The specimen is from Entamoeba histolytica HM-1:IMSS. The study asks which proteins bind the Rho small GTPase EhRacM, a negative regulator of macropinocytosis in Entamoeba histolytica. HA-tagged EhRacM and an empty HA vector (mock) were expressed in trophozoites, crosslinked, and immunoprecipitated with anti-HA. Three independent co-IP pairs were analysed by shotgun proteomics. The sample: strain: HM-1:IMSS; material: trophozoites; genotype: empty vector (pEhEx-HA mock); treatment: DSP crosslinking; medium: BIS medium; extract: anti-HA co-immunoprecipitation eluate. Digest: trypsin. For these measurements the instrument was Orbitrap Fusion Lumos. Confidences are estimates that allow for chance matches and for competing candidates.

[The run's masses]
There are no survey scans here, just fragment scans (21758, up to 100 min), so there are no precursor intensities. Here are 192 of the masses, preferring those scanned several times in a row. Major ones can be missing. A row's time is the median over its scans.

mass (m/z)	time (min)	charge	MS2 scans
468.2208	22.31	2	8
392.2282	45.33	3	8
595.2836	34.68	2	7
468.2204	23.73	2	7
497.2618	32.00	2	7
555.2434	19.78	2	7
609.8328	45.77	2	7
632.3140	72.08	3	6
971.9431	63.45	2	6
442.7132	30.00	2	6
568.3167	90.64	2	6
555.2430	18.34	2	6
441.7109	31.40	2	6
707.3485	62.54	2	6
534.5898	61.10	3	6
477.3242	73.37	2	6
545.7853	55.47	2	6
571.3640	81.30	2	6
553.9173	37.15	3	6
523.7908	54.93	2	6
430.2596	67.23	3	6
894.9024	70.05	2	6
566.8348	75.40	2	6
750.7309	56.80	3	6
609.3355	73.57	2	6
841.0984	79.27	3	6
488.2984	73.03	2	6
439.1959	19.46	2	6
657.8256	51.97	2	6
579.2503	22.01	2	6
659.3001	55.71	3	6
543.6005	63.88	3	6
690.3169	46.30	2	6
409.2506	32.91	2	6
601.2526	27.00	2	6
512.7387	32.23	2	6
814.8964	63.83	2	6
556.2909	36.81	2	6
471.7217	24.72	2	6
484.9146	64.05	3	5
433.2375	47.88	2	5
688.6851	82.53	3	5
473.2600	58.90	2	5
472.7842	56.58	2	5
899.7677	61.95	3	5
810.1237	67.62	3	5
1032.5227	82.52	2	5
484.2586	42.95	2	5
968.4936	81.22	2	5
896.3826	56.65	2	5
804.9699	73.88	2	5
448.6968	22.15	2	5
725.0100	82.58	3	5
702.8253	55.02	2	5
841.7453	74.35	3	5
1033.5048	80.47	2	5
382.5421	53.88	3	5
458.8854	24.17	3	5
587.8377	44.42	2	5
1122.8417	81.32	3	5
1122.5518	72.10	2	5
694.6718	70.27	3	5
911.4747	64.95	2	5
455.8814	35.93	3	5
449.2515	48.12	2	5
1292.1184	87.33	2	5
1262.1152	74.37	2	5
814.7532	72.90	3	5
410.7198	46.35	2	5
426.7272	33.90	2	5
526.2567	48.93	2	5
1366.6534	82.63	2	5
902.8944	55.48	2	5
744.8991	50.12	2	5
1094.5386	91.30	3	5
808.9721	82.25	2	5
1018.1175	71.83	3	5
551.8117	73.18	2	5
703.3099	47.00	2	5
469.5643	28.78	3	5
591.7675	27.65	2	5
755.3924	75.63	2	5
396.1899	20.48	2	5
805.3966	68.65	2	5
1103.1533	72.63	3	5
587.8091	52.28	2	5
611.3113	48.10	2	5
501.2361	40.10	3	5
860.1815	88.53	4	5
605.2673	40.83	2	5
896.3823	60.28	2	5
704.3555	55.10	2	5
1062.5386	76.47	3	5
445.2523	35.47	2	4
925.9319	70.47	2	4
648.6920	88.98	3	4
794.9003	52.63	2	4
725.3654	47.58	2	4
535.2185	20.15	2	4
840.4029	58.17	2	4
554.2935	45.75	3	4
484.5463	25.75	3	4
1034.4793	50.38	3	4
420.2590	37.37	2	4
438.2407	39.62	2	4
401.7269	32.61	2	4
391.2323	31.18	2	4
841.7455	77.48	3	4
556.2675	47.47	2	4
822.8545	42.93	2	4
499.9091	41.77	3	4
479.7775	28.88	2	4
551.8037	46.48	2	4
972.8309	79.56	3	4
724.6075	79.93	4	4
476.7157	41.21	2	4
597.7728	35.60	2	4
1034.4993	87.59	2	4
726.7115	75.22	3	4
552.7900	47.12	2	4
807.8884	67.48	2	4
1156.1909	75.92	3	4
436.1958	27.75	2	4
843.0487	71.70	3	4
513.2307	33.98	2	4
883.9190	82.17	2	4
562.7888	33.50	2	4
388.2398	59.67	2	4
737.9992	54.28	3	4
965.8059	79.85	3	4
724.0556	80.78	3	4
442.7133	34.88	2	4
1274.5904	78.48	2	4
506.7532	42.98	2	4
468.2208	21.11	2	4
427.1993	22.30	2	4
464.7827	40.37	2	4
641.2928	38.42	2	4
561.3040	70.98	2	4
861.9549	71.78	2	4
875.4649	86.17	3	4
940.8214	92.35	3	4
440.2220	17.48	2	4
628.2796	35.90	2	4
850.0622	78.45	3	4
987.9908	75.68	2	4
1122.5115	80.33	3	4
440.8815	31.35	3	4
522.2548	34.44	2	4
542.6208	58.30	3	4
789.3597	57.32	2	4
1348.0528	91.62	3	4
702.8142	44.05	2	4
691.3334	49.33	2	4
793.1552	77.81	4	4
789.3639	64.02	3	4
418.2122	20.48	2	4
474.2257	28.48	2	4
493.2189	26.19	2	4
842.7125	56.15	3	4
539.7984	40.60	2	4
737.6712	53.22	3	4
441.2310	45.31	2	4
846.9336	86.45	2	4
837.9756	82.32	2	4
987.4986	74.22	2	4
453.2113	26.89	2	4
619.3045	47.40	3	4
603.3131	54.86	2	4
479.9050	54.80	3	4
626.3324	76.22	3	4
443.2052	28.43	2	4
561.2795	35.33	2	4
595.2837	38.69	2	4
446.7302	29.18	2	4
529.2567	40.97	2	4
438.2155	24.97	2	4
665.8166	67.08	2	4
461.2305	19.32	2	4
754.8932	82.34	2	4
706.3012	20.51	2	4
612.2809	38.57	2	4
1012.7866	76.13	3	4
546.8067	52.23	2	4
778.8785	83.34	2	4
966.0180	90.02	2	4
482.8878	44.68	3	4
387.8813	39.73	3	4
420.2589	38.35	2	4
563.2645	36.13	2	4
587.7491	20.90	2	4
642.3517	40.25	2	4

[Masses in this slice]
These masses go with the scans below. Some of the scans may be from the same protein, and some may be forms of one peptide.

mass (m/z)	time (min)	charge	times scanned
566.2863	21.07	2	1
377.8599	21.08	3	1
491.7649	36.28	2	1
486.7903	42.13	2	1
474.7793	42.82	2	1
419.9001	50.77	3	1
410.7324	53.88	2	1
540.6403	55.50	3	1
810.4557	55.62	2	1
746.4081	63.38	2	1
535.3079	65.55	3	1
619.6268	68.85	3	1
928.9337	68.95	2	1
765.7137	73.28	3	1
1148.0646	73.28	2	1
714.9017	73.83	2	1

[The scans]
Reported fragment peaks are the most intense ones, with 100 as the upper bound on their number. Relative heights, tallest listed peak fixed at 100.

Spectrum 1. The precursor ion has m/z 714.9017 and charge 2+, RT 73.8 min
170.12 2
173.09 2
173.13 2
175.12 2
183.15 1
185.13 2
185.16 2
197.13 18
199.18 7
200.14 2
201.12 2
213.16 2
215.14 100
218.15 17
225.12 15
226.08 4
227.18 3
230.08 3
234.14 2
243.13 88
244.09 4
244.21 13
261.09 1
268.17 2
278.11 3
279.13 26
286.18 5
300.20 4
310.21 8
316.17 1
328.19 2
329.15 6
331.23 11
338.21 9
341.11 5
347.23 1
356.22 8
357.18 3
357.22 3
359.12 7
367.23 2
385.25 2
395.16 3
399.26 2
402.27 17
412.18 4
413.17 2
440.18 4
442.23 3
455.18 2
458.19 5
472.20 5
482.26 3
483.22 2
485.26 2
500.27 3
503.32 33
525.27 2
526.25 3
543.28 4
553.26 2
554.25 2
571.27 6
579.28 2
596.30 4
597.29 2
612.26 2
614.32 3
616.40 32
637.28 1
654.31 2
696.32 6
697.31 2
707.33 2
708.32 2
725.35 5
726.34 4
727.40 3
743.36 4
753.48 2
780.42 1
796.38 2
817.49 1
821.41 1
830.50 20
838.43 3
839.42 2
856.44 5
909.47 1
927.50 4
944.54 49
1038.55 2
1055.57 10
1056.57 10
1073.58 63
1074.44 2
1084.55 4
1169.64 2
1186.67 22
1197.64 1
Suggested sequence: ELIENDVITALAK (very high, 99%)
Ion assignments: {"internal TA": 173.09, "internal AL": 185.13, "internal VI-CO": 185.16, "internal LI-CO": 199.18, "y2-H2O": 200.14, "y2-NH3": 201.12, "internal VI": 213.16, "a2": 215.14, "y2": 218.15, "b2-H2O": 225.12, "internal EN-H2O": 226.08, "internal LI": 227.18, "internal ND": 230.08, "b2": 243.13, "internal EN": 244.09, "internal ITA-H2O": 268.17, "internal ITA": 286.18, "internal DVI": 328.19, "internal NDV": 329.15, "y3": 331.23, "b3-H2O": 338.21, "internal END-H2O": 341.11, "b3": 356.22, "internal IEN": 357.18, "internal TALA": 357.22, "internal END": 359.12, "y4-NH3": 385.25, "internal ITAL": 399.26, "y4": 402.27, "internal NDVI": 442.23, "internal ENDV": 458.19, "internal IEND": 472.20, "b4": 485.26, "y5": 503.32, "y6": 616.40, "b6-H2O": 696.32, "b6-NH3": 697.31, "y8": 830.50, "y9": 944.54, "y10-H2O": 1055.57, "y10-NH3": 1056.57, "y10": 1073.58, "y11-NH3": 1169.64, "y11": 1186.67}

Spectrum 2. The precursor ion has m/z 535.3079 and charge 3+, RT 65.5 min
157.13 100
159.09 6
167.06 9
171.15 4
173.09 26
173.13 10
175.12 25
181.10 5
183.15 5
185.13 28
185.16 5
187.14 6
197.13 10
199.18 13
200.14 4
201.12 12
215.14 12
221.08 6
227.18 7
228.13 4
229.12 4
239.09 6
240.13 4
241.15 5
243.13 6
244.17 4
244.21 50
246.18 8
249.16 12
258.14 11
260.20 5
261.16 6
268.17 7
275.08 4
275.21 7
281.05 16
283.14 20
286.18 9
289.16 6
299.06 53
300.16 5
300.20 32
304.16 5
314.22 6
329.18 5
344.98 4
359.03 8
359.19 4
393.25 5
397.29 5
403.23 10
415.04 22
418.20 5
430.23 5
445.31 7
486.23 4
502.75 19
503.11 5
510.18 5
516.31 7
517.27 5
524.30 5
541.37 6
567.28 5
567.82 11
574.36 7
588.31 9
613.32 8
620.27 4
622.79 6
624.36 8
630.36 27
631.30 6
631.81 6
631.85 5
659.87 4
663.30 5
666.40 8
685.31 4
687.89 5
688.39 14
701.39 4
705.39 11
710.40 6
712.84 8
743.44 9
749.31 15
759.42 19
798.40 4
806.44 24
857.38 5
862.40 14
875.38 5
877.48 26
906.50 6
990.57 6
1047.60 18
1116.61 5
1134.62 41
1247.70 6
Suggested sequence: AITAISGLATMEGLKK (very high, 99%)
Ion assignments: {"a2": 157.13, "b2": 185.13, "internal ISG-H2O": 240.13, "internal ISG": 258.14, "b3-H2O": 268.17, "y2": 275.21, "b3": 286.18, "internal EGL": 300.16, "internal AISG": 329.18, "y8-H2O++": 430.23, "y4": 445.31, "y10++": 524.30, "y11++": 567.82, "y5": 574.36, "y12++": 624.36, "y13++": 659.87, "y14-H2O++": 701.39, "y6": 705.39, "y14++": 710.40, "y7": 806.44, "y8": 877.48, "y9": 990.57, "y10": 1047.60, "y11-H2O": 1116.61, "y11": 1134.62, "y12": 1247.70}

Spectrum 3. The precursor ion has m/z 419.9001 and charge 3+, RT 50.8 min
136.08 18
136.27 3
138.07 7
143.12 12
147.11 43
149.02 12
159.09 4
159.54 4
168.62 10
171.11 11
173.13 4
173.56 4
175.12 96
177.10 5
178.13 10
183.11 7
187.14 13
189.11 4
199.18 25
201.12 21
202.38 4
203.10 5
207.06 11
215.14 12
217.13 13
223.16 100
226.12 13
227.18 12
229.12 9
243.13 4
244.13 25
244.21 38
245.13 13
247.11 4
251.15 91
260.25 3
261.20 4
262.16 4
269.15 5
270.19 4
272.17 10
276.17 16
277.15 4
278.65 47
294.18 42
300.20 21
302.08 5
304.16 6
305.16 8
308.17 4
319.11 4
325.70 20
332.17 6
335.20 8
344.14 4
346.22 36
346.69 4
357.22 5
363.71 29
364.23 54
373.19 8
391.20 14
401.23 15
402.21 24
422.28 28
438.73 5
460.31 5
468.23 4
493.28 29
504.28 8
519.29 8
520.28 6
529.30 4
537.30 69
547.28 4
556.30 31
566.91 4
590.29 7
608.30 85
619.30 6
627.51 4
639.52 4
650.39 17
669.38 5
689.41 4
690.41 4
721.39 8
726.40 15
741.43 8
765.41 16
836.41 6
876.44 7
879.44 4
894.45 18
Suggested sequence: HIIEDLDKFK (very high, 99%)
Ion assignments: {"y1": 147.11, "internal II-CO": 199.18, "internal DL-CO": 201.12, "internal IE-CO": 215.14, "a2": 223.16, "internal II": 227.18, "internal DL": 229.12, "internal IE": 243.13, "internal DK": 244.13, "b2": 251.15, "y4++": 269.15, "y2-H2O": 276.17, "y2-NH3": 277.15, "y2": 294.18, "y5++": 325.70, "internal DLD": 344.14, "b3-H2O": 346.22, "internal LDK": 357.22, "b3": 364.23, "internal DKF": 391.20, "y3": 422.28, "y7-H2O++": 438.73, "b4": 493.28, "y8++": 504.28, "y4-H2O": 519.29, "y4-NH3": 520.28, "y4": 537.30, "b9++": 556.30, "b5-H2O": 590.29, "b5": 608.30, "y5": 650.39, "b6": 721.39, "y6": 765.41, "b7": 836.41, "y7-H2O": 876.44, "y7": 894.45}

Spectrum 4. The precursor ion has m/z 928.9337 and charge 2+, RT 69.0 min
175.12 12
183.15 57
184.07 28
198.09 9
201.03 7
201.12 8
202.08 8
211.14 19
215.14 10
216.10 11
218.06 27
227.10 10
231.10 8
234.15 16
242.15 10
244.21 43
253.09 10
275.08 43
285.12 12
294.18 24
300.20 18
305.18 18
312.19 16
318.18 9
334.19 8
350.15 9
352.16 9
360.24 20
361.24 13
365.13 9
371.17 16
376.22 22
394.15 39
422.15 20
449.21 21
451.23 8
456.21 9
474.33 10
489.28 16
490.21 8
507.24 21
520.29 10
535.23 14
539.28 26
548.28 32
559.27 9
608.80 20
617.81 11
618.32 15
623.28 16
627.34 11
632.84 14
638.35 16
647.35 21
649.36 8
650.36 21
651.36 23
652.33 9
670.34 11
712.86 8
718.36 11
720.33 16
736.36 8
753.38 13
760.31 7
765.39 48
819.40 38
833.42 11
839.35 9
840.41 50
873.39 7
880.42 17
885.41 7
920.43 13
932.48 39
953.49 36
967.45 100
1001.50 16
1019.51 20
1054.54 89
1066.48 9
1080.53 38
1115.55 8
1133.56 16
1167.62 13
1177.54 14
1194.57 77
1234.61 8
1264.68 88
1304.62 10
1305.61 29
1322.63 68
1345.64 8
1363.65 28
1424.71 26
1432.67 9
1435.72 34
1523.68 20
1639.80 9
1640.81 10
Suggested sequence: GC(+57.02)GFLQNISDFEEGRK (very high, 99%)
Ion assignments: {"b2": 218.06, "b3": 275.08, "internal GFL": 318.18, "y3": 360.24, "internal C(+57.02)GF": 365.13, "a4": 394.15, "b4": 422.15, "y4": 489.28, "a5": 507.24, "b5": 535.23, "y5": 618.32, "y12++": 718.36, "b7-NH3": 760.31, "y6": 765.39, "b8-NH3": 873.39, "y7": 880.42, "y8": 967.45, "y9": 1080.53, "y10-NH3": 1177.54, "y10": 1194.57, "y11-H2O": 1304.62, "y11-NH3": 1305.61, "y11": 1322.63, "y12": 1435.72, "y14": 1639.80, "y14 13C": 1640.81}
Probably co-isolated: VPHDVVGDISNTEC(+57.02)PITISDVYAASK, charge 3, m/z 929.79; its peaks: y2 234.15, y3 305.18, b3 334.19, y4 376.22, b4 449.21, y5 539.28, b5 548.28, y6 638.35, b6 647.35, b8 819.40, y8 840.41, b9 932.48, y9 953.49, b10 1019.51, y10 1054.54, b11 1133.56, y11 1167.62, b12 1234.61, y12 1264.68, b13 1363.65, y13 1424.71, b14 1523.68

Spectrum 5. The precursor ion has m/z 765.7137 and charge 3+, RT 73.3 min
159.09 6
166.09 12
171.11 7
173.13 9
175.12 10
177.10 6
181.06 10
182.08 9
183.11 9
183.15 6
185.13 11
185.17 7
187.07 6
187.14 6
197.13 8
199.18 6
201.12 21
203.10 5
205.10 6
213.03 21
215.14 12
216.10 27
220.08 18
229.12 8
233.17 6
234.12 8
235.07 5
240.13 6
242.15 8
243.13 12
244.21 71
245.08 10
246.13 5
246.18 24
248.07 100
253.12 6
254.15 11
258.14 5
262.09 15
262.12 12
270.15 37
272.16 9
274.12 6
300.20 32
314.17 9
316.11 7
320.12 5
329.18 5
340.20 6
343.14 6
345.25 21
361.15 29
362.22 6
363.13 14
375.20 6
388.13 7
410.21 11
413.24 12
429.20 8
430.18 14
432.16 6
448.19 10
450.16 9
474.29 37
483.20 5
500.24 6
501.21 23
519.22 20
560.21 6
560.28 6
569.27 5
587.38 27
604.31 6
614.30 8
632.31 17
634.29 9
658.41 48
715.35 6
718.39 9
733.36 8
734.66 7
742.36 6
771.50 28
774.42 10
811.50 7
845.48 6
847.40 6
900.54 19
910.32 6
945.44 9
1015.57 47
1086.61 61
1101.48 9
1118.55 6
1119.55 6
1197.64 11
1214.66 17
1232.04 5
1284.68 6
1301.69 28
Suggested sequence: SC(+57.02)LSAITNM(+15.99)SQADELAIEVVK (very high, 99%)
Ion assignments: {"y3++": 173.13, "internal LS-H2O": 183.11, "internal AI": 185.13, "internal AD": 187.07, "internal IT-CO": 187.14, "internal IT-H2O": 197.13, "internal LS": 201.12, "internal IT": 215.14, "internal TN": 216.10, "a2": 220.08, "internal EV": 229.12, "internal M(+15.99)S": 235.07, "internal EL": 243.13, "internal DE": 245.08, "internal C(+57.02)L-CO": 246.13, "y2": 246.18, "b2": 248.07, "internal LSA-H2O": 254.15, "internal NM(+15.99)": 262.09, "internal LSA": 272.16, "internal C(+57.02)L": 274.12, "internal ELA": 314.17, "internal ADE": 316.11, "internal ITN": 329.18, "b3-H2O": 343.14, "y3": 345.25, "b3": 361.15, "internal TNM(+15.99)": 363.13, "internal AIEV": 413.24, "internal ADEL": 429.20, "b4-H2O": 430.18, "b4": 448.19, "internal TNM(+15.99)S": 450.16, "y4": 474.29, "b5-H2O": 501.21, "b5": 519.22, "y5": 587.38, "a6": 604.31, "b6-H2O": 614.30, "b6": 632.31, "y6": 658.41, "b7-H2O": 715.35, "b7": 733.36, "y7": 771.50, "b8": 847.40, "y8": 900.54, "y9": 1015.57, "y10": 1086.61, "y11-NH3": 1197.64, "y11": 1214.66, "y12-NH3": 1284.68, "y12": 1301.69}

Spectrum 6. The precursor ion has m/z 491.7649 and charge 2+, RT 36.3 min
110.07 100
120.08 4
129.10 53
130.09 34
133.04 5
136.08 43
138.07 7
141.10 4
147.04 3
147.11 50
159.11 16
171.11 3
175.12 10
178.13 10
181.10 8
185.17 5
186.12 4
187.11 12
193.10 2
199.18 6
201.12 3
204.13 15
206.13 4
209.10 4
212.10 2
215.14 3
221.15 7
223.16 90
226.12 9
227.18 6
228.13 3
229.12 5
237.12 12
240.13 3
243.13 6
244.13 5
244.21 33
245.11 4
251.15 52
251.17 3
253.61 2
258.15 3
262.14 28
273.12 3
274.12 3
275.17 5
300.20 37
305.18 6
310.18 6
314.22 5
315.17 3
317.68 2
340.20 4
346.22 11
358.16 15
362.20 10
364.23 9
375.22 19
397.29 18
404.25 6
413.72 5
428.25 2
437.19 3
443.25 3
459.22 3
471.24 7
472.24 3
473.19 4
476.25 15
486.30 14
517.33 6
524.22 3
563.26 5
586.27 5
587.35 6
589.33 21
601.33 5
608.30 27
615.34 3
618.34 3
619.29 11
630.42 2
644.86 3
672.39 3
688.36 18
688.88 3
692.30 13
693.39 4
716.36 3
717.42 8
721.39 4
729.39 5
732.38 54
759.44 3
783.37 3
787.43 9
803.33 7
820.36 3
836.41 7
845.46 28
Relative to scan 3, this peptide measures about 275.16 Da lighter. The peaks in common include scan 3's b2, b3, b5, b6, b7 and y1. Shifted by that mass: scan 3's y4 to 262.14 (y2 here), y5 to 375.22 (y3 here), y7 to 619.29 (y5 here).
Suggested sequence: HIIEDLDK (very high, 99%)
Ion assignments: {"imm H": 110.07, "y1-H2O": 129.10, "y1-NH3": 130.09, "y1": 147.11, "internal II-CO": 199.18, "internal DL-CO": 201.12, "internal IE-CO": 215.14, "a2": 223.16, "internal II": 227.18, "internal DL": 229.12, "internal IE": 243.13, "y2-H2O": 244.13, "y2-NH3": 245.11, "b2": 251.15, "y2": 262.14, "b3-H2O": 346.22, "internal IED": 358.16, "b3": 364.23, "y3": 375.22, "internal IIED": 471.24, "y4-H2O": 472.24, "internal EDLD": 473.19, "b5": 608.30, "y5": 619.29, "a6": 693.39, "b6": 721.39, "y6": 732.38, "b7": 836.41, "y7": 845.46}

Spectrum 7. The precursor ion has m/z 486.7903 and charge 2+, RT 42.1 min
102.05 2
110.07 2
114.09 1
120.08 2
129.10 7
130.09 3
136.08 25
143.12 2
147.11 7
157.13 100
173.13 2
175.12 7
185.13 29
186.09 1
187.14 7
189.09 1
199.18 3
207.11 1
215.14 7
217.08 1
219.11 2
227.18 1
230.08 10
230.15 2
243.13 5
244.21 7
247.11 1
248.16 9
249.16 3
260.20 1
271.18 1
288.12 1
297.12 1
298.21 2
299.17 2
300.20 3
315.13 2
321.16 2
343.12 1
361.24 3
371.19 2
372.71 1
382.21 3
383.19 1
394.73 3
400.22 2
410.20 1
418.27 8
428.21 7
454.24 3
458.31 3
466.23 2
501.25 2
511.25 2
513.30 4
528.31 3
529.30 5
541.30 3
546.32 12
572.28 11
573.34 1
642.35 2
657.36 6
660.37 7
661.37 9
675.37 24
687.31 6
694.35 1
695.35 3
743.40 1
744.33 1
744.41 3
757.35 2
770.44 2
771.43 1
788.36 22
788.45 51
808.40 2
Suggested sequence: AILEQGITK (very high, 99%)
Ion assignments: {"imm E": 102.05, "y1-H2O": 129.10, "y1-NH3": 130.09, "y1": 147.11, "a2": 157.13, "b2": 185.13, "internal QG": 186.09, "internal IT-CO": 187.14, "internal IL-CO": 199.18, "internal IT": 215.14, "internal IL": 227.18, "y2-H2O": 230.15, "internal LE": 243.13, "y2": 248.16, "internal EQG-H2O": 297.12, "b3": 298.21, "internal QGI": 299.17, "internal EQG": 315.13, "y3": 361.24, "internal LEQ": 371.19, "y7++": 394.73, "internal QGIT": 400.22, "y4": 418.27, "internal LEQG": 428.21, "y5-H2O": 528.31, "y5-NH3": 529.30, "y5": 546.32, "y6-H2O": 657.36, "y6": 675.37, "y7-H2O": 770.44, "y7-NH3": 771.43, "y7": 788.45}

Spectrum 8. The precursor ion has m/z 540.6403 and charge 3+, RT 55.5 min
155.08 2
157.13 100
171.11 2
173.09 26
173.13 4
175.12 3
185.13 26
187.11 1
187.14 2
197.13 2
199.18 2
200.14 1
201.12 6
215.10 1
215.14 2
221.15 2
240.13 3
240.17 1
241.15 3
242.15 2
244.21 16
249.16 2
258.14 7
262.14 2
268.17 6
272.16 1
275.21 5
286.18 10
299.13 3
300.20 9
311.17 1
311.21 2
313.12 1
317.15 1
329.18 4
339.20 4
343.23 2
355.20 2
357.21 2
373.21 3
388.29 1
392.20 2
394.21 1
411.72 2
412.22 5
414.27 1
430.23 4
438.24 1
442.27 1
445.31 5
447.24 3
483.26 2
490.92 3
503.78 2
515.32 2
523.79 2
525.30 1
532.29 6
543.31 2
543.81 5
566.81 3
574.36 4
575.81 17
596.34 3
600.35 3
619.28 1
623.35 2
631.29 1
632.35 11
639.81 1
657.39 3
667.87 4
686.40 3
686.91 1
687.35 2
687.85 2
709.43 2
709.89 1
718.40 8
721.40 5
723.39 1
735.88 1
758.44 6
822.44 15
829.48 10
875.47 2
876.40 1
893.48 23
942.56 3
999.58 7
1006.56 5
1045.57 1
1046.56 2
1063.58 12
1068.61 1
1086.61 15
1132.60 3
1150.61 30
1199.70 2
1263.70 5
Against scan 2, the neutral mass is about 16.00 Da heavier. Shared peaks include scan 2's b2, b3, y2, y4 and y5. Moved by the same mass: scan 2's y6 to 721.40, y7 to 822.44, y8 to 893.48, y9 to 1006.56, y10 to 1063.58.
Suggested sequence: AITAISGLATM(+15.99)EGLKK (very high, 99%)
Ion assignments: {"internal TA-H2O": 155.08, "a2": 157.13, "internal GL": 171.11, "internal TA": 173.09, "internal IS-CO": 173.13, "b2": 185.13, "internal IT-CO": 187.14, "internal IT-H2O": 197.13, "internal IS": 201.12, "internal IT": 215.14, "internal ISG-H2O": 240.13, "internal GLA": 242.15, "internal ISG": 258.14, "b3-H2O": 268.17, "internal AIS": 272.16, "y2": 275.21, "b3": 286.18, "internal AISG": 329.18, "b4-H2O": 339.20, "b4": 357.21, "internal TAIS": 373.21, "y3": 388.29, "y7++": 411.72, "y8-H2O++": 438.24, "y4": 445.31, "y8++": 447.24, "y9++": 503.78, "y10++": 532.29, "y11-CH4SO++": 543.81, "y11-H2O++": 566.81, "y5": 574.36, "y11++": 575.81, "b7-H2O": 596.34, "y12-CH4SO++": 600.35, "y12-H2O++": 623.35, "y12++": 632.35, "y6-CH4SO": 657.39, "y13++": 667.87, "y14-CH4SO++": 686.40, "b8-H2O": 709.43, "y14-NH3++": 709.89, "y14++": 718.40, "y6": 721.40, "y7-CH4SO": 758.44, "y7": 822.44, "y8-CH4SO": 829.48, "y8-H2O": 875.47, "y8": 893.48, "y9-CH4SO": 942.56, "y10-CH4SO": 999.58, "y9": 1006.56, "y10-H2O": 1045.57, "b11": 1046.56, "y10": 1063.58, "y11-CH4SO": 1086.61, "y11-H2O": 1132.60, "y11": 1150.61, "y12-CH4SO": 1199.70, "y12": 1263.70}

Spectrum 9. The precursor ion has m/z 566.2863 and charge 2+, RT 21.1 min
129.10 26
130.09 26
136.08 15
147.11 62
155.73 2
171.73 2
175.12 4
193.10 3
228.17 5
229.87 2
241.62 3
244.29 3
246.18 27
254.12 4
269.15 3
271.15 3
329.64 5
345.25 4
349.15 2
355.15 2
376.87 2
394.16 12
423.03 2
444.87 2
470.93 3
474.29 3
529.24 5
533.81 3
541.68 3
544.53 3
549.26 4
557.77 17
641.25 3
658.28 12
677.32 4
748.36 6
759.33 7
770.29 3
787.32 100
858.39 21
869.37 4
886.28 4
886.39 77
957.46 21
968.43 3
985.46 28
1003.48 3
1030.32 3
Suggested sequence: NREEEEVVK (very high, 99%)
Ion assignments: {"y1-H2O": 129.10, "y1-NH3": 130.09, "y1": 147.11, "y2-H2O": 228.17, "y2": 246.18, "b2-NH3": 254.12, "b2": 271.15, "b5++": 329.64, "y3": 345.25, "b6++": 394.16, "y4": 474.29, "b4": 529.24, "precursor-NH3++": 557.77, "b5-NH3": 641.25, "b5": 658.28, "a6": 759.33, "b6-NH3": 770.29, "b6": 787.32, "a7": 858.39, "b7-NH3": 869.37, "b7": 886.39, "a8": 957.46, "b8-NH3": 968.43, "b8": 985.46}

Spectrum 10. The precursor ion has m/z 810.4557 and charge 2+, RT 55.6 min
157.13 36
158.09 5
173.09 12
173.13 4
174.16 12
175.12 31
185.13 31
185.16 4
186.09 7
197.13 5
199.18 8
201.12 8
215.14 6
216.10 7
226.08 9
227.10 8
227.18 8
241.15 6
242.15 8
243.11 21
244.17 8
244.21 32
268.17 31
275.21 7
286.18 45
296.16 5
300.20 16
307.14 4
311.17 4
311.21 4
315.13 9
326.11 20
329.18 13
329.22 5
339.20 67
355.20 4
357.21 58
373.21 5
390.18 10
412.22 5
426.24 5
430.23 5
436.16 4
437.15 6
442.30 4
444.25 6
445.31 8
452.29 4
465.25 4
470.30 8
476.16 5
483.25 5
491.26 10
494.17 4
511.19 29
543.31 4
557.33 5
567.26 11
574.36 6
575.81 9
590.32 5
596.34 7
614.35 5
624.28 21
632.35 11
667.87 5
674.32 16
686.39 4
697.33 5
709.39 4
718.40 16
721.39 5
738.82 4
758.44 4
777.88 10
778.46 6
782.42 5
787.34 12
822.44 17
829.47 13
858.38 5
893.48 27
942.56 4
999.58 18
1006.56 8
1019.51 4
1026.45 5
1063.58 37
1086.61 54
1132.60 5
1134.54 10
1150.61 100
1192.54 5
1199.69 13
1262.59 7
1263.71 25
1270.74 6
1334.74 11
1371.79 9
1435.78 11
The same neutral mass as scan 8, in a different charge state and at about the same time. Shared peaks include that scan's y9, y10, y11, y11++, y12, y12++, y13++ and y14++.
Suggested sequence: AITAISGLATM(+15.99)EGLKK (very high, 99%)
Ion assignments: {"a2": 157.13, "internal TA": 173.09, "internal IS-CO": 173.13, "b2": 185.13, "internal IT-H2O": 197.13, "internal IS": 201.12, "internal IT": 215.14, "internal GLA": 242.15, "b3-H2O": 268.17, "y2": 275.21, "b3": 286.18, "internal AISG": 329.18, "a4": 329.22, "b4-H2O": 339.20, "b4": 357.21, "internal TAIS": 373.21, "a5": 442.30, "y4": 445.31, "b5-H2O": 452.29, "b5": 470.30, "b6": 557.33, "y5": 574.36, "y11++": 575.81, "b7-H2O": 596.34, "b7": 614.35, "y12++": 632.35, "y13++": 667.87, "y14-CH4SO++": 686.39, "y14-H2O++": 709.39, "y14++": 718.40, "y6": 721.39, "y7-CH4SO": 758.44, "precursor-CH4SO++": 778.46, "y7": 822.44, "y8-CH4SO": 829.47, "y8": 893.48, "y9-CH4SO": 942.56, "y10-CH4SO": 999.58, "y9": 1006.56, "y10": 1063.58, "y11-CH4SO": 1086.61, "y11-H2O": 1132.60, "y11": 1150.61, "y12-CH4SO": 1199.69, "y12": 1263.71, "y13-CH4SO": 1270.74, "y13": 1334.74, "y14-CH4SO": 1371.79, "y14": 1435.78}

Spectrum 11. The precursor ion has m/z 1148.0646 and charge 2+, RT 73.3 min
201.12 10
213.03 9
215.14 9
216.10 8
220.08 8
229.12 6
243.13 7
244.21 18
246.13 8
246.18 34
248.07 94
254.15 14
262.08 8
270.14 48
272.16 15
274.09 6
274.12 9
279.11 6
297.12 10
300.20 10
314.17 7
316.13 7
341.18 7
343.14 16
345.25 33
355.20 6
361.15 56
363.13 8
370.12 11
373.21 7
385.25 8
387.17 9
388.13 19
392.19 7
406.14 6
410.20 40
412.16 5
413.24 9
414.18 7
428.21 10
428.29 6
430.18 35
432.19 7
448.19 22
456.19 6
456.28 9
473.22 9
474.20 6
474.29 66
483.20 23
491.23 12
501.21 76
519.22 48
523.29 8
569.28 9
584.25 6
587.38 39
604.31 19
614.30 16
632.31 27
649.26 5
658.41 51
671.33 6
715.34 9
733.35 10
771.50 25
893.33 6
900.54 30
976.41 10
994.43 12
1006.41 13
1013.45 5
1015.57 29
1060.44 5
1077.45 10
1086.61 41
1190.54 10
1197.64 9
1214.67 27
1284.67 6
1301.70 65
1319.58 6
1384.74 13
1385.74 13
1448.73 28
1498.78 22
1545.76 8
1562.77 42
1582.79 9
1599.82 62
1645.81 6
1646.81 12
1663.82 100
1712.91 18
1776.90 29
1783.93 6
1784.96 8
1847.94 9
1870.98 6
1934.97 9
Same neutral mass as scan 5, in a different charge state and at about the same time. The peaks in common include that scan's y5, y6, y7, y8, y9, y10, y11 and y12.
Suggested sequence: SC(+57.02)LSAITNM(+15.99)SQADELAIEVVK (very high, 99%)
Ion assignments: {"internal LS": 201.12, "internal IT": 215.14, "internal TN": 216.10, "a2": 220.08, "internal EV": 229.12, "internal EL": 243.13, "internal C(+57.02)L-CO": 246.13, "y2": 246.18, "b2": 248.07, "internal LSA-H2O": 254.15, "internal NM(+15.99)": 262.08, "internal LSA": 272.16, "internal C(+57.02)L": 274.12, "internal ELA": 314.17, "b3-H2O": 343.14, "y3": 345.25, "b3": 361.15, "internal TNM(+15.99)": 363.13, "internal SAIT": 373.21, "internal LSAI": 385.25, "internal AIEV": 413.24, "b4-H2O": 430.18, "internal C(+57.02)LSA": 432.19, "b4": 448.19, "y4-H2O": 456.28, "y4": 474.29, "a5": 491.23, "b5-H2O": 501.21, "b5": 519.22, "y5": 587.38, "a6": 604.31, "b6-H2O": 614.30, "b6": 632.31, "y6": 658.41, "b7-H2O": 715.34, "b7": 733.35, "y7": 771.50, "y8": 900.54, "b9": 994.43, "y9": 1015.57, "y10": 1086.61, "y11-NH3": 1197.64, "y11": 1214.67, "y12-NH3": 1284.67, "y12": 1301.70, "y13-CH4SO": 1384.74, "y13-CH4SO 13C": 1385.74, "y13": 1448.73, "y14-CH4SO": 1498.78, "y14": 1562.77, "y15-CH4SO": 1599.82, "y15-H2O": 1645.81, "y15-NH3": 1646.81, "y15": 1663.82, "y16-CH4SO": 1712.91, "y16": 1776.90, "y17-CH4SO": 1783.93, "y17": 1847.94, "y18-CH4SO": 1870.98, "y18": 1934.97}

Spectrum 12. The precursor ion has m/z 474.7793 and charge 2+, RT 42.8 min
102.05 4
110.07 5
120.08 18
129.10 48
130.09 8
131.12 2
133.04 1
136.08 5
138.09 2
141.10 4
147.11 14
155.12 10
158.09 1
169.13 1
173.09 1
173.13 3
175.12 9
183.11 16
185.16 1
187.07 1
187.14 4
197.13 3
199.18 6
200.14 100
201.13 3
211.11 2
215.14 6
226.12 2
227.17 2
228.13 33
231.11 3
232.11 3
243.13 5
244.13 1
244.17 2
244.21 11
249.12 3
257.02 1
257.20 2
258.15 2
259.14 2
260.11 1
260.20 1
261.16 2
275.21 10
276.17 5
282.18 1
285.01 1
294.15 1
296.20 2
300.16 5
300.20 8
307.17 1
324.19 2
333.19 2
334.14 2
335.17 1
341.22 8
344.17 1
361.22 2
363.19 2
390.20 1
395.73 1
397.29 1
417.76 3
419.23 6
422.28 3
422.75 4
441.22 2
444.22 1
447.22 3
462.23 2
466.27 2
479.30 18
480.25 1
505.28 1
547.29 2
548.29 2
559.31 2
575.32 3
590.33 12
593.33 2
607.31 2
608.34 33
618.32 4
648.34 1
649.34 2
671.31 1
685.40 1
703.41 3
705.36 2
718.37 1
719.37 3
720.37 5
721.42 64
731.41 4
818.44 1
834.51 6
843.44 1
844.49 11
Suggested sequence: NLIEGFKK (very high, 99%)
Ion assignments: {"imm E": 102.05, "imm F": 120.08, "y1-H2O": 129.10, "y1-NH3": 130.09, "y1": 147.11, "internal EG": 187.07, "internal LI-CO": 199.18, "a2": 200.14, "b2-NH3": 211.11, "internal IE-CO": 215.14, "internal LI": 227.17, "b2": 228.13, "internal IE": 243.13, "y2-H2O": 257.20, "y2": 275.21, "internal FK": 276.17, "internal IEG": 300.16, "b3-NH3": 324.19, "internal GFK": 333.19, "internal EGF": 334.14, "b3": 341.22, "y6++": 361.22, "y7++": 417.76, "y3": 422.28, "internal IEGF": 447.22, "internal EGFK": 462.23, "precursor-NH3++": 466.27, "y4": 479.30, "y5-H2O": 590.33, "y5": 608.34, "y6-H2O": 703.41, "y6": 721.42, "y7": 834.51}

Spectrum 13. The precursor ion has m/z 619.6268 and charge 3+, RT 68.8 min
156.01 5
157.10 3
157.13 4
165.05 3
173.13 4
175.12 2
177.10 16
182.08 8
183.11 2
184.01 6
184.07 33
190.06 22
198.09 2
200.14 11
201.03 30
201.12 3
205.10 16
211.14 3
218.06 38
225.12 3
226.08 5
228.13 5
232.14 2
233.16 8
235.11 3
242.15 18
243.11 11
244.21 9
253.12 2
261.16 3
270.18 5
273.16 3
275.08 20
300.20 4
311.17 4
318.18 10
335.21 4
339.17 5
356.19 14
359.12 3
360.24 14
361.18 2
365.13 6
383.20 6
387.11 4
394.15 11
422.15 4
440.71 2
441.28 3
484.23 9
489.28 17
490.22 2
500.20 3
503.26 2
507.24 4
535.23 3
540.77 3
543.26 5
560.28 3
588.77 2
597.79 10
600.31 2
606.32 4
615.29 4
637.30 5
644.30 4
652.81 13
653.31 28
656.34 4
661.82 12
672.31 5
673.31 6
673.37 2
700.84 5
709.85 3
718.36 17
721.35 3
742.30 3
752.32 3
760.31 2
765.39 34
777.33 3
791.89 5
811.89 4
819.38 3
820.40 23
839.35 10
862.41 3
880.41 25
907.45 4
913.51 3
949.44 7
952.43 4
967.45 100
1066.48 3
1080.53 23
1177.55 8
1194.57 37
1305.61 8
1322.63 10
The same neutral mass as scan 4, in a different charge state and at about the same time. Recurring here: scan 4's y4, y6, y7, y8, y9, y10, y11 and y12++.
Suggested sequence: GC(+57.02)GFLQNISDFEEGRK (very high, 99%)
Ion assignments: {"internal IS-CO": 173.13, "internal GF-CO": 177.10, "internal IS-H2O": 183.11, "a2": 190.06, "internal NI-CO": 200.14, "internal IS": 201.12, "internal GF": 205.10, "b2": 218.06, "internal NI": 228.13, "internal FL-CO": 233.16, "internal LQ": 242.15, "internal QN": 243.11, "internal FL": 261.16, "b3": 275.08, "internal GFL": 318.18, "internal LQN": 356.19, "y3": 360.24, "internal C(+57.02)GF": 365.13, "y6++": 383.20, "a4": 394.15, "b4": 422.15, "y7++": 440.71, "y8++": 484.23, "y4": 489.28, "internal FLQN": 503.26, "a5": 507.24, "b5": 535.23, "y9++": 540.77, "y10++": 597.79, "y5-H2O": 600.31, "y11-H2O++": 652.81, "y11-NH3++": 653.31, "y11++": 661.82, "y12-NH3++": 709.85, "y12++": 718.36, "b7-NH3": 760.31, "y6": 765.39, "b7": 777.33, "y13++": 791.89, "y14-NH3++": 811.89, "y14++": 820.40, "y7-H2O": 862.41, "y7": 880.41, "y8-H2O": 949.44, "y8": 967.45, "y9": 1080.53, "y10-NH3": 1177.55, "y10": 1194.57, "y11-NH3": 1305.61, "y11": 1322.63}
Probably co-isolated: GVLFFGPPGC(+57.02)GK, charge 2, m/z 618.32; its peaks: b2 157.10, b3 270.18, y6 615.29, y7 672.31, y8 819.38

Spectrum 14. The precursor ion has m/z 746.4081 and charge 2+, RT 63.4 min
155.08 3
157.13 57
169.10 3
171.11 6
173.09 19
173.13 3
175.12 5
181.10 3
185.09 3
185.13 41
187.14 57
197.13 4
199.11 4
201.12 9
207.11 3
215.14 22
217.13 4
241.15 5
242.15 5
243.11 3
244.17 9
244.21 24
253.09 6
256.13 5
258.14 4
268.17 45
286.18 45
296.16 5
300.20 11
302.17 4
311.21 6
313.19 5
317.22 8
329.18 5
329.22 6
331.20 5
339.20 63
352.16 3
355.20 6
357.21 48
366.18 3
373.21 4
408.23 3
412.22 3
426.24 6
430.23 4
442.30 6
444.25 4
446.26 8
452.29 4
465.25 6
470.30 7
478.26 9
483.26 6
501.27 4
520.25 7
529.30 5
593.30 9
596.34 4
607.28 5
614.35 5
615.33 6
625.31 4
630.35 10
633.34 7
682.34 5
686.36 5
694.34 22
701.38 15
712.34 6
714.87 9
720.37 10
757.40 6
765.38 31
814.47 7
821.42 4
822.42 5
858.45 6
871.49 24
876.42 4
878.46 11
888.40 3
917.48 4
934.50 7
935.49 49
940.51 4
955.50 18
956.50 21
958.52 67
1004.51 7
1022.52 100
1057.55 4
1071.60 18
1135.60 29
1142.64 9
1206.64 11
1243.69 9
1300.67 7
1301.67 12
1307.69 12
Against scan 10, the neutral mass is about 128.10 Da lighter. Shared peaks include that scan's b2, b3, b4, b5 and b7. Shifted by that mass: that scan's y4 to 317.22 (y3 here), y5 to 446.26 (y4 here), y6 to 593.30 (y5 here), y7 to 694.34 (y6 here), y8 to 765.38 (y7 here).
Suggested sequence: AITAISGLATM(+15.99)EGLK (very high, 99%)
Ion assignments: {"internal TA-H2O": 155.08, "a2": 157.13, "internal GL": 171.11, "internal TA": 173.09, "internal IS-CO": 173.13, "b2": 185.13, "internal IT-CO": 187.14, "internal IT-H2O": 197.13, "internal IS": 201.12, "internal IT": 215.14, "internal GLA": 242.15, "internal ISG": 258.14, "b3-H2O": 268.17, "b3": 286.18, "y3": 317.22, "internal AISG": 329.18, "a4": 329.22, "b4-H2O": 339.20, "b4": 357.21, "internal TAIS": 373.21, "a5": 442.30, "y4": 446.26, "b5-H2O": 452.29, "b5": 470.30, "y5-CH4SO": 529.30, "y5": 593.30, "b7-H2O": 596.34, "b7": 614.35, "y6-CH4SO": 630.35, "y6": 694.34, "y7-CH4SO": 701.38, "y7": 765.38, "y8-CH4SO": 814.47, "y9-CH4SO": 871.49, "y8": 878.46, "y9-H2O": 917.48, "y9": 935.49, "y10-CH4SO": 958.52, "y10-H2O": 1004.51, "y10": 1022.52, "y11-CH4SO": 1071.60, "y11": 1135.60, "y12-CH4SO": 1142.64, "y12": 1206.64, "y13-CH4SO": 1243.69, "y13": 1307.69}

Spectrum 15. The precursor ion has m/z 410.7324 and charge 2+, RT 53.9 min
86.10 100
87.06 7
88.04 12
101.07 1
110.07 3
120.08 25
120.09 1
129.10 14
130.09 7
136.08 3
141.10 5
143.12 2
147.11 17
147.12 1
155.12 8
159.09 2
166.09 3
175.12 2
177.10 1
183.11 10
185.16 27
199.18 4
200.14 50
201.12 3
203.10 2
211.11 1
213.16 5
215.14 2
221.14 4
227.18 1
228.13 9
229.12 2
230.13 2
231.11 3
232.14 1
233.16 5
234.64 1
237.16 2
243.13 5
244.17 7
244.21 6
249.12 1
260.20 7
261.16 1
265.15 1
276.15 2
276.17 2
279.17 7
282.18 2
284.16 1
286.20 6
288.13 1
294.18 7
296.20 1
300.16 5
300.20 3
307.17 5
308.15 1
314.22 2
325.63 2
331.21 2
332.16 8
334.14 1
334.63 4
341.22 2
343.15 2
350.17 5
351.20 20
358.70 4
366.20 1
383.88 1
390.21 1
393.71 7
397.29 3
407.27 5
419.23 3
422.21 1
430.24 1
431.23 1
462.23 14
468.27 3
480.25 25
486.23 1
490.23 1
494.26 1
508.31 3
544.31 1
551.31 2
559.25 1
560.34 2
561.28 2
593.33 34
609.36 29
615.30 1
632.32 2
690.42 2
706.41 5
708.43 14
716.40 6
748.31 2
Against scan 12, the neutral mass is about 128.09 Da lighter. Recurring here: that scan's b2, b3 and y1. Moved by the same mass: that scan's y3 to 294.18 (y2 here), y4 to 351.20 (y3 here), y5 to 480.25 (y4 here), y6 to 593.33 (y5 here), y7 to 706.41 (y6 here).
Suggested sequence: NLIEGFK (very high, 99%)
Ion assignments: {"imm L/I": 86.10, "a1": 87.06, "imm F": 120.08, "y1-H2O": 129.10, "y1-NH3": 130.09, "y1": 147.11, "internal LI-CO": 199.18, "a2": 200.14, "b2-NH3": 211.11, "internal IE-CO": 215.14, "internal LI": 227.18, "b2": 228.13, "internal IE": 243.13, "y2-H2O": 276.17, "y2": 294.18, "internal IEG": 300.16, "internal EGF": 334.14, "b3": 341.22, "y3": 351.20, "y4-H2O": 462.23, "y4": 480.25, "y5": 593.33, "y6": 706.41}
Probably co-isolated: IVTTFLK, charge 2, m/z 411.26; its peaks: b2 213.16, y2 260.20, y3 407.27, y4 508.31, y5 609.36, y6 708.43

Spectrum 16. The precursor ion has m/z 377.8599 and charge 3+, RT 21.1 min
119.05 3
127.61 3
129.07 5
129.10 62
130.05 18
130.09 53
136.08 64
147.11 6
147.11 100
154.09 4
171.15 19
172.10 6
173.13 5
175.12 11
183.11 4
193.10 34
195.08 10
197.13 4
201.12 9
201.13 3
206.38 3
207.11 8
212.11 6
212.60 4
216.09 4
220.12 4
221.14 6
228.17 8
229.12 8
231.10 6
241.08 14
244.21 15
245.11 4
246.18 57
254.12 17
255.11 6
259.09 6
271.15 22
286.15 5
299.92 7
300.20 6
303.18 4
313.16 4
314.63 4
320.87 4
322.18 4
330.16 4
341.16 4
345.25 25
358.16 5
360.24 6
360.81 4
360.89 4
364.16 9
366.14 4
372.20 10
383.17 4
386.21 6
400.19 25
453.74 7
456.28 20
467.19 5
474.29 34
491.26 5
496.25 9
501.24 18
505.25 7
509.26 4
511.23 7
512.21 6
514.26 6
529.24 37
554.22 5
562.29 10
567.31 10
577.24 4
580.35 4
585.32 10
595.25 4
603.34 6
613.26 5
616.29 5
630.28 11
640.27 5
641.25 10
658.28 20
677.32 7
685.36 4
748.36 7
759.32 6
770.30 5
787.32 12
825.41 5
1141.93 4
The same neutral mass as scan 9, in a different charge state and at about the same time. Recurring here: that scan's b2, b4, b5, b6, y1, y2, y3 and y4.
Suggested sequence: NREEEEVVK (very high, 99%)
Ion assignments: {"y1-H2O": 129.10, "y1-NH3": 130.09, "y1": 147.11, "y3++": 173.13, "internal EV-CO": 201.12, "y2-H2O": 228.17, "internal EV": 229.12, "internal EE-CO": 231.10, "internal EE-H2O": 241.08, "y2": 246.18, "b2-NH3": 254.12, "internal EE": 259.09, "b2": 271.15, "internal RE": 286.15, "y3": 345.25, "internal EEV": 358.16, "a3": 372.20, "b3-NH3": 383.17, "b3": 400.19, "y4-H2O": 456.28, "y4": 474.29, "a4": 501.24, "y8++": 509.26, "b4-H2O": 511.23, "b4-NH3": 512.21, "b4": 529.24, "y5-H2O": 585.32, "y5": 603.34, "a5": 630.28, "b5-H2O": 640.27, "b5-NH3": 641.25, "b5": 658.28, "b6-NH3": 770.30, "b6": 787.32}

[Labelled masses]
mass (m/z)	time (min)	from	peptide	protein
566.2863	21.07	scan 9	NREEEEVVK	Uncharacterized protein (C4LU42)
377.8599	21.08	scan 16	NREEEEVVK	Uncharacterized protein (C4LU42)
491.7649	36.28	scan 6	HIIEDLDK	Uncharacterized protein (C4LU42)
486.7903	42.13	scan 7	AILEQGITK	Uncharacterized protein (C4LU42)
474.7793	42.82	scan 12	NLIEGFKK	Uncharacterized protein (C4LU42)
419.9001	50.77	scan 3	HIIEDLDKFK	Uncharacterized protein (C4LU42)
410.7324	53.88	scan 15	NLIEGFK	Uncharacterized protein (C4LU42)
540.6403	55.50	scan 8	AITAISGLATM(+15.99)EGLKK	Uncharacterized protein (C4LU42)
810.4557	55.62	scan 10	AITAISGLATM(+15.99)EGLKK	Uncharacterized protein (C4LU42)
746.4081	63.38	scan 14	AITAISGLATM(+15.99)EGLK	Uncharacterized protein (C4LU42)
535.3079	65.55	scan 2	AITAISGLATMEGLKK	Uncharacterized protein (C4LU42)
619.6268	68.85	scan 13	GC(+57.02)GFLQNISDFEEGRK	Uncharacterized protein (C4LU42)
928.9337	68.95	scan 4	GC(+57.02)GFLQNISDFEEGRK	Uncharacterized protein (C4LU42)
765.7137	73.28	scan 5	SC(+57.02)LSAITNM(+15.99)SQADELAIEVVK	Uncharacterized protein (C4LU42)
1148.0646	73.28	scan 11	SC(+57.02)LSAITNM(+15.99)SQADELAIEVVK	Uncharacterized protein (C4LU42)
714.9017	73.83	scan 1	ELIENDVITALAK	Uncharacterized protein (C4LU42)

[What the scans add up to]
- Scans 1, 2, 3, 4, 5, 6, 7, 8, 9, 10, 11, 12, 13, 14, 15 and 16: 11 peptides of Uncharacterized protein (EHI_068510, C4LU42). These scans cover residues 360-422, 469-478 and 486-514 of its 744 residues.